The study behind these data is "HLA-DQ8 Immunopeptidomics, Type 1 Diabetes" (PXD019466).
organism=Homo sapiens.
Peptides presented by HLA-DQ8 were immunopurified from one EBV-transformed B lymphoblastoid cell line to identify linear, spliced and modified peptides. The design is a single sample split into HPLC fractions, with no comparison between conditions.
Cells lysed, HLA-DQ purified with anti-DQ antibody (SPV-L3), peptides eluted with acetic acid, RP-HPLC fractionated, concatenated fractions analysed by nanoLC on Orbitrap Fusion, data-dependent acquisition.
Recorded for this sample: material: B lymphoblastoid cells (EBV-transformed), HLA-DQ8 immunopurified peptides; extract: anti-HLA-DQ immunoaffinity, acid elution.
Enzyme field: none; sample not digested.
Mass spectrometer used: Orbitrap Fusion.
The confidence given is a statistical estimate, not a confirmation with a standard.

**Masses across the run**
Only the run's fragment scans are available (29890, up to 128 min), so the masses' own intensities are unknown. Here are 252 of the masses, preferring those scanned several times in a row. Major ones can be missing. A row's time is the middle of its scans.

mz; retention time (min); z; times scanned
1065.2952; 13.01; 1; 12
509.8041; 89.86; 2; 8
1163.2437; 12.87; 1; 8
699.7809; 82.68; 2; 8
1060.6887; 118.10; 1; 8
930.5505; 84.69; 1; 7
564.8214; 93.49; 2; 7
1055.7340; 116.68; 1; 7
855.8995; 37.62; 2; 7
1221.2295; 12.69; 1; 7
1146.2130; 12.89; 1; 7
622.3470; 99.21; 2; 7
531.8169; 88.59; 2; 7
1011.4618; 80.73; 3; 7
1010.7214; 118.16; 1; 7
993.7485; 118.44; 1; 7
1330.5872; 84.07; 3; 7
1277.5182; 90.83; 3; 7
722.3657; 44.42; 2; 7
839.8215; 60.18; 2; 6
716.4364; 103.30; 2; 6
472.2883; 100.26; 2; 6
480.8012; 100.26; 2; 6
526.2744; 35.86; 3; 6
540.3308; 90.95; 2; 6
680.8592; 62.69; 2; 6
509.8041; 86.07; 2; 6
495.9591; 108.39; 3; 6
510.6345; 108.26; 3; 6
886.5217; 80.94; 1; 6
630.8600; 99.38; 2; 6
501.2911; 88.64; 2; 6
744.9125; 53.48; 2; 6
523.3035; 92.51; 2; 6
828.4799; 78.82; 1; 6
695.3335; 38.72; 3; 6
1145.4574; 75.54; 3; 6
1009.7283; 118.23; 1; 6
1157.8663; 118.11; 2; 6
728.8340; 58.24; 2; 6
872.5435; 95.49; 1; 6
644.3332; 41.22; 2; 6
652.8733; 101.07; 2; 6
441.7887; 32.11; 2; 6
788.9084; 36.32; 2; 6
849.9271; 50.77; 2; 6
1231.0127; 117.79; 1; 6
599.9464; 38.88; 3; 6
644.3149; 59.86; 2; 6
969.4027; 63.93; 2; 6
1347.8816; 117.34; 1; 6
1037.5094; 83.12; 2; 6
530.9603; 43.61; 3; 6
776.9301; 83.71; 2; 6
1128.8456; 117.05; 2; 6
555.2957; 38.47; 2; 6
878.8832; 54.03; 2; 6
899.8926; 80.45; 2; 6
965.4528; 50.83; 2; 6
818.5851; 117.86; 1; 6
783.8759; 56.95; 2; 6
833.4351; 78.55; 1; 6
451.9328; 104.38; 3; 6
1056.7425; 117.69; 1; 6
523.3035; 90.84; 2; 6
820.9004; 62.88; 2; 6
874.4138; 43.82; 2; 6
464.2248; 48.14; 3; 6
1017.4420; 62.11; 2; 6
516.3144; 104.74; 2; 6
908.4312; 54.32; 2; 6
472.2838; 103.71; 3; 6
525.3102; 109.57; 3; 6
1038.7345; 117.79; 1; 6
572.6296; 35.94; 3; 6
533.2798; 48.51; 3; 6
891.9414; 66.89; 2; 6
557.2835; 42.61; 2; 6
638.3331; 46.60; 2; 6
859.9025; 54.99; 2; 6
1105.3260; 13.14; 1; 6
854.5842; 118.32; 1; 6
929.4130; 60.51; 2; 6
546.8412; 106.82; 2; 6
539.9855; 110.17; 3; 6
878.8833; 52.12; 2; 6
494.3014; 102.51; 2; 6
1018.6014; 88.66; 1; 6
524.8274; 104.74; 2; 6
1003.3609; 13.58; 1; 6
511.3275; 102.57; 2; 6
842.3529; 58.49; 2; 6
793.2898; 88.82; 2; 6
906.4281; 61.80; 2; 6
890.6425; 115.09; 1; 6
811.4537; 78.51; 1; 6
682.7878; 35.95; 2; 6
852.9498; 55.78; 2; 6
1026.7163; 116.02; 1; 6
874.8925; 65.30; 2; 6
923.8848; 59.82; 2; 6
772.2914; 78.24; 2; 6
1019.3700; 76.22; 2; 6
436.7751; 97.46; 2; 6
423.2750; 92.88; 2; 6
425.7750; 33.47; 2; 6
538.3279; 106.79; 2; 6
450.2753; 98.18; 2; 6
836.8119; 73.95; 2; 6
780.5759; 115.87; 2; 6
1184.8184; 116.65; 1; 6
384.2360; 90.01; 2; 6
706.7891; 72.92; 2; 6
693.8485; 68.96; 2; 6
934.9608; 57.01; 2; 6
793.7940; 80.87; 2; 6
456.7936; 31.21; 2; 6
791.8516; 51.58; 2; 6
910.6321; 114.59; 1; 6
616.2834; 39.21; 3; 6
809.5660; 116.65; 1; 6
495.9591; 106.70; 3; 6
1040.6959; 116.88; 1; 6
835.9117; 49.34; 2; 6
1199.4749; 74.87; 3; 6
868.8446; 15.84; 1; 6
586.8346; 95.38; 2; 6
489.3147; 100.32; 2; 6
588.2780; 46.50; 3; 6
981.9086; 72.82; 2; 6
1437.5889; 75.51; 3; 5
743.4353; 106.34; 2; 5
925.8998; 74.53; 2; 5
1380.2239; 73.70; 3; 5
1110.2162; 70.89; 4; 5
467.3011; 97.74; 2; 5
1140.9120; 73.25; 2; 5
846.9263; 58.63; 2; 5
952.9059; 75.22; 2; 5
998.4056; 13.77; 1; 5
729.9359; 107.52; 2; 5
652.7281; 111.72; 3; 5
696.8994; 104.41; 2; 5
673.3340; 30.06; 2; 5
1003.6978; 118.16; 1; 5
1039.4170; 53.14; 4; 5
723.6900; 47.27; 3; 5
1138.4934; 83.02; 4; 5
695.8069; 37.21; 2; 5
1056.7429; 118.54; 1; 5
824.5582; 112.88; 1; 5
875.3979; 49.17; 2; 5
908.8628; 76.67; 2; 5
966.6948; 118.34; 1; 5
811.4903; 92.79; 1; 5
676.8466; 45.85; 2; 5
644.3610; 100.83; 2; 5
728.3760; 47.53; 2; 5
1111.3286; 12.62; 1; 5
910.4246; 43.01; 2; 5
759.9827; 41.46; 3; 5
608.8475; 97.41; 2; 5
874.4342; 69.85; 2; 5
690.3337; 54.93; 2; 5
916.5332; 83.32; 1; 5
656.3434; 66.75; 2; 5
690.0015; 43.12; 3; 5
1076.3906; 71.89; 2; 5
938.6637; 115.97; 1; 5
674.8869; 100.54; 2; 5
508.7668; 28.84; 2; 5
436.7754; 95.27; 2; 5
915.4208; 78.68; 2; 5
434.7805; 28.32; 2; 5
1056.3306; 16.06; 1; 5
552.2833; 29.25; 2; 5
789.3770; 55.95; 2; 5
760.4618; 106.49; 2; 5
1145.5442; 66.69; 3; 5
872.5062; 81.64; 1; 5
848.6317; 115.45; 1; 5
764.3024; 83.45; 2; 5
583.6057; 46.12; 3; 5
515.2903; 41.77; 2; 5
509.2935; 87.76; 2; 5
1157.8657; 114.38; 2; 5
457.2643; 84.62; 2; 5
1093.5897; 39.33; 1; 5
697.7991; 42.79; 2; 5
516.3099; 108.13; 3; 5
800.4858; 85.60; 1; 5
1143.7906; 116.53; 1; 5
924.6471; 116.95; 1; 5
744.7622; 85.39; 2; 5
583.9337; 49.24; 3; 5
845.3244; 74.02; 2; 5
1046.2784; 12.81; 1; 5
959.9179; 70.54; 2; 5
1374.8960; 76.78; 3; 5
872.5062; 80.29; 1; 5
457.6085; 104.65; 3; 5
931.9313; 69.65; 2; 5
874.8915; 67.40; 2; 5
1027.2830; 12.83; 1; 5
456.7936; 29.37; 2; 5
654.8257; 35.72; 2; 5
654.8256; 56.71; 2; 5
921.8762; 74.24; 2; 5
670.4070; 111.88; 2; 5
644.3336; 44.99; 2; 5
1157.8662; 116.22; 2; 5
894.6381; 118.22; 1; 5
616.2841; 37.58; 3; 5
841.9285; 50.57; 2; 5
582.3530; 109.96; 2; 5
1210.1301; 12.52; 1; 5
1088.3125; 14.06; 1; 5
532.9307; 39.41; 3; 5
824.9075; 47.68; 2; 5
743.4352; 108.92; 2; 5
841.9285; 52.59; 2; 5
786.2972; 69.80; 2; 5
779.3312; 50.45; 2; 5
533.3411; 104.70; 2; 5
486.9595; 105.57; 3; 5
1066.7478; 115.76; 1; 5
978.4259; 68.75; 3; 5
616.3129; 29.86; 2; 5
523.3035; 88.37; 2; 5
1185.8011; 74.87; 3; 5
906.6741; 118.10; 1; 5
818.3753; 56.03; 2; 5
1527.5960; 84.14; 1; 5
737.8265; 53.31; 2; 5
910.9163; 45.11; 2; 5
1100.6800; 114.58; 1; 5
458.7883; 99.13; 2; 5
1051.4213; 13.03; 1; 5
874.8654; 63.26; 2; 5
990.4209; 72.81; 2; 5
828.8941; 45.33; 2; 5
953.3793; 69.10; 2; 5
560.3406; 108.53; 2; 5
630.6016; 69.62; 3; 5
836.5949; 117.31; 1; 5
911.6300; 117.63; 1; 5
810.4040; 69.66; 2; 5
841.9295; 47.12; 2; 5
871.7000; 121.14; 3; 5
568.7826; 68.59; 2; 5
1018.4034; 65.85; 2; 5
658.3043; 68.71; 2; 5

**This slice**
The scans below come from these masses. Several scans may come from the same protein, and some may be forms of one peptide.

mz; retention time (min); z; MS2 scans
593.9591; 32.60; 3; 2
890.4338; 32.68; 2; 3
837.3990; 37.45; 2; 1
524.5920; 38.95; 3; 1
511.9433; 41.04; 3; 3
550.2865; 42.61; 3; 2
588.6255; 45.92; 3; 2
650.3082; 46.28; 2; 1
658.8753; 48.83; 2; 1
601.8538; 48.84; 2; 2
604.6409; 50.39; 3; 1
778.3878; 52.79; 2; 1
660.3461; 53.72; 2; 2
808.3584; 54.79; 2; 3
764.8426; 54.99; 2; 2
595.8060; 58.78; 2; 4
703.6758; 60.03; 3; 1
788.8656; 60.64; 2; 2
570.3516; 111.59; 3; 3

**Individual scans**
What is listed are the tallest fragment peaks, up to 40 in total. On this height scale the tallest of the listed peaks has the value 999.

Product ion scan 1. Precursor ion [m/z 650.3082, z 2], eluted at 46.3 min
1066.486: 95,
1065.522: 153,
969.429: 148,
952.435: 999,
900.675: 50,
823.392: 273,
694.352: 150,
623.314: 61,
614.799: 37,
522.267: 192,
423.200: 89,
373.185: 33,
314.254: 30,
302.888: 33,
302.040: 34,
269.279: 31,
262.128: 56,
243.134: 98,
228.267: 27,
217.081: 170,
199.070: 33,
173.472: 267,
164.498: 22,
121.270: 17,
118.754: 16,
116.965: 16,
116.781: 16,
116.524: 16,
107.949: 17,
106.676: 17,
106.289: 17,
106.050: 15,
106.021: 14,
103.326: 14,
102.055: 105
Annotation: y1 +S at 106.05, b4 at 423.20, b5 +V at 522.27, b6 +T at 623.31, b7 +A at 694.35, b8 +E at 823.39, b9 +E at 952.44, b10 +L at 1065.52, y2-H2O at 217.08, EL internal at 243.13, imm(E) at 102.06
Candidates, best first: {"HDGIVTAEELES": "high, 99%"}

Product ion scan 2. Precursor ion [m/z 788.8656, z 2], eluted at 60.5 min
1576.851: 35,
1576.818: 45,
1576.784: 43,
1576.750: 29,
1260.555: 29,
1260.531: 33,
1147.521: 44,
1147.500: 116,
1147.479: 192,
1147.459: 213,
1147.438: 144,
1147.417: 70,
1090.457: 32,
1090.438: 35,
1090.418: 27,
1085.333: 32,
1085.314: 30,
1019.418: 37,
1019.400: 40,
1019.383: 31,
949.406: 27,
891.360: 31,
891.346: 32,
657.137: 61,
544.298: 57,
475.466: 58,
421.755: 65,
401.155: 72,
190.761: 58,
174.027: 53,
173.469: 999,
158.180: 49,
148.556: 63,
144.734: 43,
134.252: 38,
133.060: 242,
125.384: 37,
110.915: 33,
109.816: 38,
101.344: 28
Annotation: y1 +N at 133.06, b8 at 891.35, b10 +AG at 1019.40, b11 +A at 1090.44, b12 +G at 1147.46, b13 +I at 1260.56
Candidates, best first: {"DTHSSTFDAGAGIALN": "fairly high, 90%"}

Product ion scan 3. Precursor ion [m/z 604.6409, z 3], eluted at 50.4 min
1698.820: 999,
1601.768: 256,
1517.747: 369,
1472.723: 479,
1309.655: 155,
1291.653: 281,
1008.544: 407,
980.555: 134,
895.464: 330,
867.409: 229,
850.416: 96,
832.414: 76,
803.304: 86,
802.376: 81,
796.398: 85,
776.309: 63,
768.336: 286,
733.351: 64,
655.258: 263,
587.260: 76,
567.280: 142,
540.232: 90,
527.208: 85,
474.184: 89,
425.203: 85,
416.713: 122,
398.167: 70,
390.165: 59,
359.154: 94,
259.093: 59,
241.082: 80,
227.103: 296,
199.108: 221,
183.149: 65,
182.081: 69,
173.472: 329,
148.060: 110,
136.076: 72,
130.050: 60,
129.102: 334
Annotation: y1 +Y at 182.08, y3 +KD at 425.20, y4 +D at 540.23, y5 +D at 655.26, y6 +L at 768.34, y7 +V at 867.41, y12 at 1309.66, y13 +Y at 1472.72, y14 +E at 1601.77, y15 +P at 1698.82, y12-H2O at 1291.65, a2 at 183.15, PE-CO internal at 199.11, PE internal at 227.10, DDK internal at 359.15, PEY internal at 390.17, DDKD internal at 474.18, imm(Y) at 136.08
Candidates, best first: {"LPEYGGTKVVLDDKDY": "high, 99%"}

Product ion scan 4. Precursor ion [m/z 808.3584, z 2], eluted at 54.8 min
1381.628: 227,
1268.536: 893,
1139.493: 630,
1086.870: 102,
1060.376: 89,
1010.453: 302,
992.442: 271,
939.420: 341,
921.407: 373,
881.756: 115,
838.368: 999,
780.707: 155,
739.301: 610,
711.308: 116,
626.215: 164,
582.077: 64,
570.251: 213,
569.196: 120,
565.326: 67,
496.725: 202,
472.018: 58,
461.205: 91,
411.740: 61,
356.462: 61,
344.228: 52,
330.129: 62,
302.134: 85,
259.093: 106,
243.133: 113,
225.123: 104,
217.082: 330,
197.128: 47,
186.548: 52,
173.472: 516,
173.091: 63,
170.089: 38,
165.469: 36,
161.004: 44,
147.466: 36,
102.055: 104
Against scan 1, the neutral mass is about 316.10 Da heavier. Shifted by that mass: that scan's b4 to 739.30 (b7 here), b5 to 838.37 (b8 here), b6 to 939.42 (b9 here), b7 to 1010.45 (b10 here), b8 to 1139.49 (b11 here).
Annotation: b5 at 569.20, b6 +G at 626.22, b7 +I at 739.30, b8 +V at 838.37, b9 +T at 939.42, b10 +A at 1010.45, b11 +E at 1139.49, b11++ at 570.25, b12 +E at 1268.54, b13 +L at 1381.63, y2-H2O at 217.08, b9-H2O at 921.41, b9-H2O++ at 461.21, b10-H2O at 992.44, b10-H2O++ at 496.73, a7 at 711.31, TA internal at 173.09, EL-H2O internal at 225.12, EL internal at 243.13, EE internal at 259.09, TAE internal at 302.13, AEE internal at 330.13, imm(E) at 102.06
Candidates, best first: {"DSNHDGIVTAEELES": "high, 99%"}

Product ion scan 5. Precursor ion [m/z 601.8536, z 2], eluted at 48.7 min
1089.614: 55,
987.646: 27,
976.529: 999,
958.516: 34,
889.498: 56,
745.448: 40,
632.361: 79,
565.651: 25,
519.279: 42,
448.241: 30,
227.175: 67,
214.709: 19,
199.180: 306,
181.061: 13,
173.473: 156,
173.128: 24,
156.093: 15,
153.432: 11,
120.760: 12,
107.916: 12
Annotation: y4 at 448.24, y5 +A at 519.28, y6 +L at 632.36, y7 +L at 745.45, y9 +GS at 889.50, y10 +S at 976.53, y11 +I at 1089.61, b2 +II at 227.18, y10-H2O at 958.52, a2 at 199.18
Candidates, best first: {"IISGSLLAATEK": "high, 99%"}

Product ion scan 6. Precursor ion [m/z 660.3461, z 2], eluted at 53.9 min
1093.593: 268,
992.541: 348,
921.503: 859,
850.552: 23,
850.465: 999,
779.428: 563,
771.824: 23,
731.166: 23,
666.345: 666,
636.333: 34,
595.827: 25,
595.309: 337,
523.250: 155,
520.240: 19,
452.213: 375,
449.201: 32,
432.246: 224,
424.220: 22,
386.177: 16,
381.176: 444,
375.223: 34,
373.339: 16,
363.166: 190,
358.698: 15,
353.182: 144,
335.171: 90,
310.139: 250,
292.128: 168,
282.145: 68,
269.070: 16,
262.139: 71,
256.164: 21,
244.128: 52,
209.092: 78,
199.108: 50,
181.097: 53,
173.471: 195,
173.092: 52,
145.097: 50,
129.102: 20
Annotation: y2 +DK at 262.14, y3 +L at 375.22, y4 +G at 432.25, y5 +Y at 595.31, y6 +A at 666.35, y7 +I at 779.43, y8 +A at 850.47, y9 +A at 921.50, y10 +A at 992.54, y11 +T at 1093.59, y12++ +P at 595.83, y1-H2O at 129.10, y2-H2O at 244.13, b2-H2O at 209.09, b3-H2O at 310.14, b4-H2O at 381.18, b5-H2O at 452.21, b6-H2O at 523.25, b7-H2O at 636.33, a2 at 199.11, TA-CO internal at 145.10, TA internal at 173.09, AAI internal at 256.16, AYG internal at 292.13, YGLD internal at 449.20
Candidates, best first: {"EPTAAAIAYGLDK": "medium, 75%", "EPTAAALAYGLDK": "very low, 25%"}

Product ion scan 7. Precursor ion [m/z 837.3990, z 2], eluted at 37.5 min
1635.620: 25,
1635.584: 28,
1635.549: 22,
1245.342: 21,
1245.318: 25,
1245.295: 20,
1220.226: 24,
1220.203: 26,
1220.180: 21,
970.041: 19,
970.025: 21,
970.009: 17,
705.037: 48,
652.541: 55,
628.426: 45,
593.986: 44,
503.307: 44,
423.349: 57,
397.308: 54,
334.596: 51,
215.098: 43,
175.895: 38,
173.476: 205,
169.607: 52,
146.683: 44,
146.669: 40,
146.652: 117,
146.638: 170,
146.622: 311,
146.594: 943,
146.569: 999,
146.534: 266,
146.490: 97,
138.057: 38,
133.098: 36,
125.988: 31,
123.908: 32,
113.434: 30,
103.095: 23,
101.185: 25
Annotation: -
Candidates, best first: unassigned

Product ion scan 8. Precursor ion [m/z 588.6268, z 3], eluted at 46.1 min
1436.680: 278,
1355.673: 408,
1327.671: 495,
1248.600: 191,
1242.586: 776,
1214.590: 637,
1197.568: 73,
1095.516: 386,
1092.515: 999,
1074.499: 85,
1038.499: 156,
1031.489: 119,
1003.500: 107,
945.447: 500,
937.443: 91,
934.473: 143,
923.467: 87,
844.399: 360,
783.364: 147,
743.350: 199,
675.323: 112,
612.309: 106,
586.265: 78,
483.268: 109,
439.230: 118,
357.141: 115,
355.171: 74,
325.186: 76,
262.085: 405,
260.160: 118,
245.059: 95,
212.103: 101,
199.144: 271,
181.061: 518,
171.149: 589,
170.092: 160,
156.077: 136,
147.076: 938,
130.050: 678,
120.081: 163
Annotation: y1 +H at 156.08, y4 +AGA at 355.17, y5 +K at 483.27, y6 +E at 612.31, y7 +M at 743.35, y8 +T at 844.40, y9 +T at 945.45, y10 +F at 1092.52, y12 +GV at 1248.60, y13++ +T at 675.32, y14 +S at 1436.68, y15++ +E at 783.36, b2 +VV at 199.14, y10-H2O at 1074.50, b10-H2O at 1003.50, a2 at 171.15, imm(F) at 120.08
Candidates, best first: {"VVESTGVFTTMEKAGAH": "high, 99%"}

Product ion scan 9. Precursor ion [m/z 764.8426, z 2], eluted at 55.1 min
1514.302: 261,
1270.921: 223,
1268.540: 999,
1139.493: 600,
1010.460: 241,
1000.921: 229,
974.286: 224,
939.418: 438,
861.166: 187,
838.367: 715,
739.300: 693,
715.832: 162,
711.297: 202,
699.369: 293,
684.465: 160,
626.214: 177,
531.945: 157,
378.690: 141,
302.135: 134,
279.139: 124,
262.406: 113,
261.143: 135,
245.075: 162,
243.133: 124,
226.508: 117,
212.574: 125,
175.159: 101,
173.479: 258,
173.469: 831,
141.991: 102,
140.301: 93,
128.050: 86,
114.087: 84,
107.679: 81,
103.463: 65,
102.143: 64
Against scan 4, this peptide measures about 87.03 Da lighter. Recurring here: that scan's b6, b7, b8, b9, b10, b11 and b12.
Annotation: y2 +LE at 261.14, b6 at 626.21, b7 +I at 739.30, b8 +V at 838.37, b9 +T at 939.42, b10 +A at 1010.46, b11 +E at 1139.49, b12 +E at 1268.54, y2-H2O at 243.13, TAE internal at 302.14
Candidates, best first: {"DSNHDGIVTAEELE": "high, 99%"}

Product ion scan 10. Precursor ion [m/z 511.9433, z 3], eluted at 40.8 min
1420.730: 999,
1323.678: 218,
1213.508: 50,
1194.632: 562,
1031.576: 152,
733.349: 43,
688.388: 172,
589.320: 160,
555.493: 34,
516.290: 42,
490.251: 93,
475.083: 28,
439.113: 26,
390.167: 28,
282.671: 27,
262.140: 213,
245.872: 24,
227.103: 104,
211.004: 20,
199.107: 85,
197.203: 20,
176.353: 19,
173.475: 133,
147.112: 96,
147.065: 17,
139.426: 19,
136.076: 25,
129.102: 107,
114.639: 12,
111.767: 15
Compared with scan 3, the neutral mass is about 278.09 Da lighter. Shifted by that mass: scan 3's y3 to 147.11 (y1 here), y4 to 262.14 (y2 here), y6 to 490.25 (y4 here), y7 to 589.32 (y5 here), y12 to 1031.58 (y10 here).
Annotation: y1 +K at 147.11, y2 +D at 262.14, y4 +LD at 490.25, y5 +V at 589.32, y6 +V at 688.39, y10 at 1031.58, y10++ at 516.29, y11 +Y at 1194.63, y12 +E at 1323.68, y13 +P at 1420.73, y1-H2O at 129.10, PE-CO internal at 199.11, PE internal at 227.10, PEY internal at 390.17, imm(Y) at 136.08
Candidates, best first: {"LPEYGGTKVVLDDK": "high, 99%"}

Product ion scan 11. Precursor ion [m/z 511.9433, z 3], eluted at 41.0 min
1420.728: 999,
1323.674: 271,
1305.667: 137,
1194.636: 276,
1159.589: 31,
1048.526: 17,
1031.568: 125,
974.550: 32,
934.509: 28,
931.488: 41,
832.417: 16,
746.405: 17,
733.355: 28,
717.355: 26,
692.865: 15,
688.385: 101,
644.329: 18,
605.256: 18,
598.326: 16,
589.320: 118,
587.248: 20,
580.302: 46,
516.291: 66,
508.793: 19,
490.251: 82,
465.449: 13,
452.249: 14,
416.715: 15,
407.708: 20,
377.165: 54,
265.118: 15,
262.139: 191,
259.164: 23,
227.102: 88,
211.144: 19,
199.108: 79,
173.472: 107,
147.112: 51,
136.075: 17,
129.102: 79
Same precursor as scan 10 and at about the same time. Recurring here: scan 10's y4, y5, y6, y10, y10++, y11, y12 and y13.
Annotation: y1 +K at 147.11, y2 +D at 262.14, y3 +D at 377.17, y4 +L at 490.25, y5 +V at 589.32, y6 +V at 688.39, y9 +GTK at 974.55, y10 +G at 1031.57, y10++ at 516.29, y11 +Y at 1194.64, y12 +E at 1323.67, y13 +P at 1420.73, b2 +LP at 211.14, y1-H2O at 129.10, y12-H2O at 1305.67, PE-CO internal at 199.11, PE internal at 227.10, PEYGGT internal at 605.26, imm(Y) at 136.08
Candidates, best first: {"LPEYGGTKVVLDDK": "high, 99%"}

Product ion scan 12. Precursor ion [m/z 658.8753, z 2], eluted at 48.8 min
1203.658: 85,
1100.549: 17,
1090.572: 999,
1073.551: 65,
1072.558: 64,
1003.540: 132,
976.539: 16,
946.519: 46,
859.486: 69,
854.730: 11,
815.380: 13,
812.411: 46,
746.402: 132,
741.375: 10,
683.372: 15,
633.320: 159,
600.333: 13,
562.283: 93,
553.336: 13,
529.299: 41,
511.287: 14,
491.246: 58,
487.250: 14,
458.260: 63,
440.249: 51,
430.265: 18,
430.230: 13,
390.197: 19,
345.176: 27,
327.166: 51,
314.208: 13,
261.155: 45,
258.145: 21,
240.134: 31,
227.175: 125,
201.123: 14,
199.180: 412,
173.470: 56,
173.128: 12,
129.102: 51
Against scan 5, this peptide measures about 114.04 Da heavier. Recurring here: that scan's b2. Moved by the same mass: scan 5's y4 to 562.28 (y5 here), y5 to 633.32 (y6 here), y6 to 746.40 (y7 here), y7 to 859.49 (y8 here), y9 to 1003.54 (y10 here).
Annotation: y2 +KN at 261.16, y3 +E at 390.20, y4 +T at 491.25, y5 +A at 562.28, y6 +A at 633.32, y7 +L at 746.40, y8 +L at 859.49, y9 +S at 946.52, y10 +G at 1003.54, y11 +S at 1090.57, y12 +I at 1203.66, b2 +II at 227.18, b3 +S at 314.21, b5 +GS at 458.26, y11-H2O at 1072.56, y11-NH3 at 1073.55, b5-H2O at 440.25, b6-H2O at 553.34, a2 at 199.18, a5 at 430.27, IS-CO internal at 173.13, IS internal at 201.12, EK-H2O internal at 240.13, EK internal at 258.15, ISGS internal at 345.18, ATEK internal at 430.23
Candidates, best first: {"IISGSLLAATEKN": "high, 99%"}

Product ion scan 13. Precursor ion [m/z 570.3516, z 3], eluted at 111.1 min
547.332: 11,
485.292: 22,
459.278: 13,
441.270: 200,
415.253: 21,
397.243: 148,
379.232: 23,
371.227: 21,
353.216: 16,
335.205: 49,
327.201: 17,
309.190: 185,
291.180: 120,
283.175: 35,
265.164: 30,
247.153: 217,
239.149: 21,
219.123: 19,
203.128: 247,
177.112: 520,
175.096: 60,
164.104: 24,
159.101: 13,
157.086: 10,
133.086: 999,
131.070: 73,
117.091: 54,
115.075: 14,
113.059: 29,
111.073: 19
Annotation: -
Candidates, best first: unidentified

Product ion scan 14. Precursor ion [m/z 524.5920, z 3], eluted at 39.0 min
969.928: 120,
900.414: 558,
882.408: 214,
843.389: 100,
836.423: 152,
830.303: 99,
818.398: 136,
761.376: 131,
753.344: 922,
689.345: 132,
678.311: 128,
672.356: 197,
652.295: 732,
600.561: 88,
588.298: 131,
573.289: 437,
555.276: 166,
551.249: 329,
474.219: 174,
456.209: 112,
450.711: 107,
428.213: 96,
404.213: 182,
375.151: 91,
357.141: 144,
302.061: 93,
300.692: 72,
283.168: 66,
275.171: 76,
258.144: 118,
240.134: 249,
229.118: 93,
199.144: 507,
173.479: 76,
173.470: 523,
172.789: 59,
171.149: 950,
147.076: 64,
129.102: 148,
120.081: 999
Compared with scan 8, this peptide measures about 192.10 Da lighter. Shared peaks include scan 8's b2. Moved by the same mass: that scan's y7 to 551.25 (y5 here), y8 to 652.30 (y6 here), y9 to 753.34 (y7 here), y10 to 900.41 (y8 here).
Annotation: y2 +AG at 147.08, y3 +K at 275.17, y4 +E at 404.21, y5 +M(+15.99) at 551.25, y6 +T at 652.30, y7 +T at 753.34, y8 +F at 900.41, y8++ at 450.71, b2 +VV at 199.14, b6 at 573.29, b7 +V at 672.36, y3-NH3 at 258.14, y6-CH4SO at 588.30, y7-CH4SO at 689.35, y8-H2O at 882.41, y13-H2O++ at 678.31, b6-H2O at 555.28, a2 at 171.15, VE internal at 229.12, ESTG internal at 375.15, imm(F) at 120.08
Candidates, best first: {"VVESTGVFTTM(+15.99)EKAG": "high, 99%"}

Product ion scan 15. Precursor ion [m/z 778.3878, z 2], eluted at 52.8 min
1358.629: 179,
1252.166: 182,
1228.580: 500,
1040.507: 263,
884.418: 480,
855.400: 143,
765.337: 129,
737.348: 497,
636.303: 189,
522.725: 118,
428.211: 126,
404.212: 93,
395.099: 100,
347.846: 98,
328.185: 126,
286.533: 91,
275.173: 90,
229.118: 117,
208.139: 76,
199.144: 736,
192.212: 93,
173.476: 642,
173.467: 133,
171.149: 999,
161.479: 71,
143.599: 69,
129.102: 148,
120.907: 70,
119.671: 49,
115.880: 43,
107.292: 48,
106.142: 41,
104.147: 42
Relative to scan 14, the neutral mass is about 15.99 Da lighter. Recurring here: that scan's b2, y3 and y4. Moved by the same mass: scan 14's y6 to 636.30, y7 to 737.35, y8 to 884.42.
Annotation: y3 +KAG at 275.17, y4 +E at 404.21, y6 +TM at 636.30, y7 +T at 737.35, y8 +F at 884.42, y10 +GV at 1040.51, y12 +ST at 1228.58, b2 +VV at 199.14, b3 +E at 328.19, a2 at 171.15, VE internal at 229.12
Candidates, best first: {"VVESTGVFTTMEKAG": "high, 99%"}

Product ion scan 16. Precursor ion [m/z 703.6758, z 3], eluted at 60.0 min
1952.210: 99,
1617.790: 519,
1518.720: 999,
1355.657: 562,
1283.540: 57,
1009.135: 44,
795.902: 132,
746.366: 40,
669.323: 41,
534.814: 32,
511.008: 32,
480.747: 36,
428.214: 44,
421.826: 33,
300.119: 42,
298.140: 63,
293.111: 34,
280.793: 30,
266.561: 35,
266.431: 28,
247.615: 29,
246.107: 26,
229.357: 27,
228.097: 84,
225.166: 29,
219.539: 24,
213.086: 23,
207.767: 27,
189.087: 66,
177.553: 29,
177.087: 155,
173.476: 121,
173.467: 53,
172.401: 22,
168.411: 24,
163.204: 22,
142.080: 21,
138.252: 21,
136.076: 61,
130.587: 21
Annotation: y2 +TG at 177.09, b2 +DP at 213.09, b3 +S at 300.12, b4 +K at 428.21, b13 at 1355.66, b14 +Y at 1518.72, b15 +V at 1617.79, y3-H2O at 246.11, b13-H2O++ at 669.32, ST internal at 189.09, EY internal at 293.11, imm(Y) at 136.08
Candidates, best first: {"DPSKIKWGDAGAEYVVESTG": "fairly high, 90%"}

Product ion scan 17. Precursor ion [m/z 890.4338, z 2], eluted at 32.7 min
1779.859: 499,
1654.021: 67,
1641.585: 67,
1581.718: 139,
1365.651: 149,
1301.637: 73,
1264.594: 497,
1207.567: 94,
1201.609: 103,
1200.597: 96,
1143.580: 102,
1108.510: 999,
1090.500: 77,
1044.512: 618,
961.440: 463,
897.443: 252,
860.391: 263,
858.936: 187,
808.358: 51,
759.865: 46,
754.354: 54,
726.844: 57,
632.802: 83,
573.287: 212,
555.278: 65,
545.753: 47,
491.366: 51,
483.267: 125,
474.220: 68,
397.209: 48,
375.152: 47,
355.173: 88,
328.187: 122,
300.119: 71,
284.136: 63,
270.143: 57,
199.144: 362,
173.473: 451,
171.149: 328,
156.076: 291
Relative to scan 8, the neutral mass is about 15.99 Da heavier. The peaks in common include scan 8's b2, y1, y4 and y5. Shifted by that mass: scan 8's y8 to 860.39, y9 to 961.44, y10 to 1108.51, y12 to 1264.59.
Annotation: y1 +H at 156.08, y3 +GA at 284.14, y4 +A at 355.17, y5 +K at 483.27, y8 +TM(+15.99)E at 860.39, y9 +T at 961.44, y10 +F at 1108.51, y11 +V at 1207.57, y12 +G at 1264.59, y12++ at 632.80, y13 +T at 1365.65, y14++ +S at 726.84, y15 +E at 1581.72, b2 +VV at 199.14, b3 +E at 328.19, b6 +STG at 573.29, y9-CH4SO at 897.44, y10-CH4SO at 1044.51, y10-H2O at 1090.50, y10-H2O++ at 545.75, y11-CH4SO at 1143.58, y12-CH4SO at 1200.60, b4-H2O at 397.21, b6-H2O at 555.28, a2 at 171.15, p at 1779.86, ESTG internal at 375.15, y12-CH4SO iso1 at 1201.61
Candidates, best first: {"VVESTGVFTTM(+15.99)EKAGAH": "high, 99%"}

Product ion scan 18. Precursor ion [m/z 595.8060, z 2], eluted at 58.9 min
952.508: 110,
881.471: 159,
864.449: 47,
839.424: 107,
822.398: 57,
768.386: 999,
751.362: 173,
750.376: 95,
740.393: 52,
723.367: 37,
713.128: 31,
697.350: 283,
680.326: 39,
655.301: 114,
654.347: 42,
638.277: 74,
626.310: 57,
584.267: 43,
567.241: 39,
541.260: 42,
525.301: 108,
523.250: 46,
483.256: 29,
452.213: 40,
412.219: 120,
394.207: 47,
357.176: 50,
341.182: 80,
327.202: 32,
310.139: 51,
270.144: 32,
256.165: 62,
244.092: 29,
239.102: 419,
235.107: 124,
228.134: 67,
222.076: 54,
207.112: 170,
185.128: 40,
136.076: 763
Annotation: y2 +YG at 239.10, y3 +A at 310.14, b2 +IN at 228.13, b3 +E at 357.18, b6 +PTA at 626.31, b7 +A at 697.35, b8 +A at 768.39, b9 +I at 881.47, b10 +A at 952.51, b7-NH3 at 680.33, b8-H2O at 750.38, b8-NH3 at 751.36, b9-NH3 at 864.45, a8 at 740.39, AI internal at 185.13, AY-CO internal at 207.11, AY internal at 235.11, NE internal at 244.09, AAI internal at 256.17, PTA internal at 270.14, AAAI internal at 327.20, PTAA internal at 341.18, PTAAA internal at 412.22, PTAAAI internal at 525.30, imm(Y) at 136.08
Candidates, best first: {"INEPTAAAIAYG": "medium, 75%", "INEPTAAALAYG": "very low, 25%"}

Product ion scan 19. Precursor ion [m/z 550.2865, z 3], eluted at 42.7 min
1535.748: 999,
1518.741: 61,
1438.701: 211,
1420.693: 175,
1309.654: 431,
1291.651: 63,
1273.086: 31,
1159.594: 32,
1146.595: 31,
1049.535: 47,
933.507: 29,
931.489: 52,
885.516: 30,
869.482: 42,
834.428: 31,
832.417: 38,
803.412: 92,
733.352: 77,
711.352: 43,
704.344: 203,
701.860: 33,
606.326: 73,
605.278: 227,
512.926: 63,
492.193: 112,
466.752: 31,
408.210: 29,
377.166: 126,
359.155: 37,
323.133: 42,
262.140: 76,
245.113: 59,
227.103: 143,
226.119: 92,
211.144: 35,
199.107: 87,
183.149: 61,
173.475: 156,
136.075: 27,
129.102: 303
Compared with scan 10, the neutral mass is about 115.03 Da heavier. Moved by the same mass: scan 10's y1 to 262.14 (y2 here), y2 to 377.17 (y3 here), y4 to 605.28 (y5 here), y5 to 704.34 (y6 here), y6 to 803.41 (y7 here).
Annotation: y2 +KD at 262.14, y3 +D at 377.17, y4 +D at 492.19, y5 +L at 605.28, y6 +V at 704.34, y7 +V at 803.41, y11 at 1146.60, y12 +Y at 1309.65, y13 +E at 1438.70, y14 +P at 1535.75, b2 +LP at 211.14, y2-NH3 at 245.11, y3-H2O at 359.16, y12-H2O at 1291.65, y13-H2O at 1420.69, y13-NH3++ at 711.35, y14-NH3 at 1518.74, a2 at 183.15, PE-CO internal at 199.11, PE internal at 227.10, imm(Y) at 136.08
Candidates, best first: {"LPEYGGTKVVLDDKD": "high, 99%"}

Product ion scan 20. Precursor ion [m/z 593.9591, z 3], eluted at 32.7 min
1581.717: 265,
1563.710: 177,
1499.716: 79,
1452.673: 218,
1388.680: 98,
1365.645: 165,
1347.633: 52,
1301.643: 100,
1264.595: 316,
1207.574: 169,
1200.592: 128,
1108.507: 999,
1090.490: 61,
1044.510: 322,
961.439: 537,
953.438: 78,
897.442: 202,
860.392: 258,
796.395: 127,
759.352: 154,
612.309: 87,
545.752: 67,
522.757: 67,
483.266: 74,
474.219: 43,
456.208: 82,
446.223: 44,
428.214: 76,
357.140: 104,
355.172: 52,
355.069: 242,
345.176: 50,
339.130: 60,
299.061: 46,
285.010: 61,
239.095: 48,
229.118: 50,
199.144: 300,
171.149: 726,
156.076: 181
The same neutral mass as scan 17, at another charge and at about the same time. The peaks in common include scan 17's y5, y8, y9, y10, y11, y12, y13 and y15.
Annotation: y1 +H at 156.08, y4 +AGA at 355.17, y5 +K at 483.27, y6 +E at 612.31, y8 +TM(+15.99) at 860.39, y9 +T at 961.44, y10 +F at 1108.51, y11 +V at 1207.57, y12 +G at 1264.60, y13 +T at 1365.65, y14 +S at 1452.67, y15 +E at 1581.72, b2 +VV at 199.14, y8-CH4SO at 796.40, y9-CH4SO at 897.44, y10-CH4SO at 1044.51, y10-H2O at 1090.49, y10-H2O++ at 545.75, y12-CH4SO at 1200.59, y13-CH4SO at 1301.64, y13-H2O at 1347.63, y14-CH4SO at 1388.68, y15-H2O at 1563.71, a2 at 171.15, VE internal at 229.12, STGV internal at 345.18
Candidates, best first: {"VVESTGVFTTM(+15.99)EKAGAH": "high, 99%"}

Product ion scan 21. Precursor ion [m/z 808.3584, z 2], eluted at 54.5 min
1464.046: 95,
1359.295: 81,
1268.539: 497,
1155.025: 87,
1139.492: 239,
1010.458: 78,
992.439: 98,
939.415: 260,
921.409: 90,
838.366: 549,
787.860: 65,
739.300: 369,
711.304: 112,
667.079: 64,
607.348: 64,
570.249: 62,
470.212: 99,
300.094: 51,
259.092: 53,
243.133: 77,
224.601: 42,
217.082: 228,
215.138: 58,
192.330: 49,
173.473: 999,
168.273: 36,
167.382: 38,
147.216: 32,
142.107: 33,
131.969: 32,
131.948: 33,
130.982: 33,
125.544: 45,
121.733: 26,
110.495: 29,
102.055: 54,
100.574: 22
The same precursor as scan 4 and at about the same time. The peaks in common include scan 4's b7, b8, b9, b10, b11, b11++ and b12.
Annotation: b7 at 739.30, b8 +V at 838.37, b9 +T at 939.42, b9++ at 470.21, b10 +A at 1010.46, b11 +E at 1139.49, b11++ at 570.25, b12 +E at 1268.54, y2-H2O at 217.08, b9-H2O at 921.41, b10-H2O at 992.44, a7 at 711.30, EL-CO internal at 215.14, EL internal at 243.13, EE internal at 259.09, imm(E) at 102.06
Candidates, best first: {"DSNHDGIVTAEELES": "fairly high, 90%"}

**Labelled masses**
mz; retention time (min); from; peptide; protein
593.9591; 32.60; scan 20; VVESTGVFTTM(+15.99)EKAGAH; GAPDH
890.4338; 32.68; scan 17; VVESTGVFTTM(+15.99)EKAGAH; GAPDH
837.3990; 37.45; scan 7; no label; -
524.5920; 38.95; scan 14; VVESTGVFTTM(+15.99)EKAG; GAPDH
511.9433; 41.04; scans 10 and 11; LPEYGGTKVVLDDK; HSPE1
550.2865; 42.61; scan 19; LPEYGGTKVVLDDKD; HSPE1
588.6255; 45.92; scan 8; VVESTGVFTTMEKAGAH; GAPDH
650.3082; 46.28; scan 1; HDGIVTAEELES; SDF4
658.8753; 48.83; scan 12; IISGSLLAATEKN; MS4A1
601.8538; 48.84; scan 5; IISGSLLAATEK; MS4A1
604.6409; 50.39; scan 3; LPEYGGTKVVLDDKDY; HSPE1
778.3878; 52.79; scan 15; VVESTGVFTTMEKAG; GAPDH
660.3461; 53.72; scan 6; EPTAAAIAYGLDK (I or L uncertain); HSPA8 (or a close relative)
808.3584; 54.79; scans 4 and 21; DSNHDGIVTAEELES; SDF4
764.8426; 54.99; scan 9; DSNHDGIVTAEELE; SDF4
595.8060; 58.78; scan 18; INEPTAAAIAYG (I or L uncertain); HSPA8 (or a close relative)
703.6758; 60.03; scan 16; DPSKIKWGDAGAEYVVESTG; GAPDH
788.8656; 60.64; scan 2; DTHSSTFDAGAGIALN; GAPDH
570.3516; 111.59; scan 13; no label; -

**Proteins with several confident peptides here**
- Scans 1, 4, 9 and 21: 3 peptides of 45 kDa calcium-binding protein (SDF4, Q9BRK5). These scans cover residues 291-305 of its 362 residues.
- Scans 2, 8, 14, 15, 16, 17 and 20: 4 peptides of Glyceraldehyde-3-phosphate dehydrogenase (GAPDH, P04406). These scans cover residues 81-111 and 289-304 of its 335 residues.
- Scans 3, 10, 11 and 19: 3 peptides of 10 kDa heat shock protein, mitochondrial (HSPE1, P61604). These scans cover residues 73-88 of its 102 residues.
- Scans 5 and 12: 2 peptides of B-lymphocyte antigen CD20 (MS4A1, P11836). These scans cover residues 95-107 of its 297 residues.
- Scans 6 and 18: 2 peptides of Heat shock cognate 71 kDa protein (HSPA8, P11142). These scans cover residues 173-187 of its 646 residues. Each could also come from a close relative.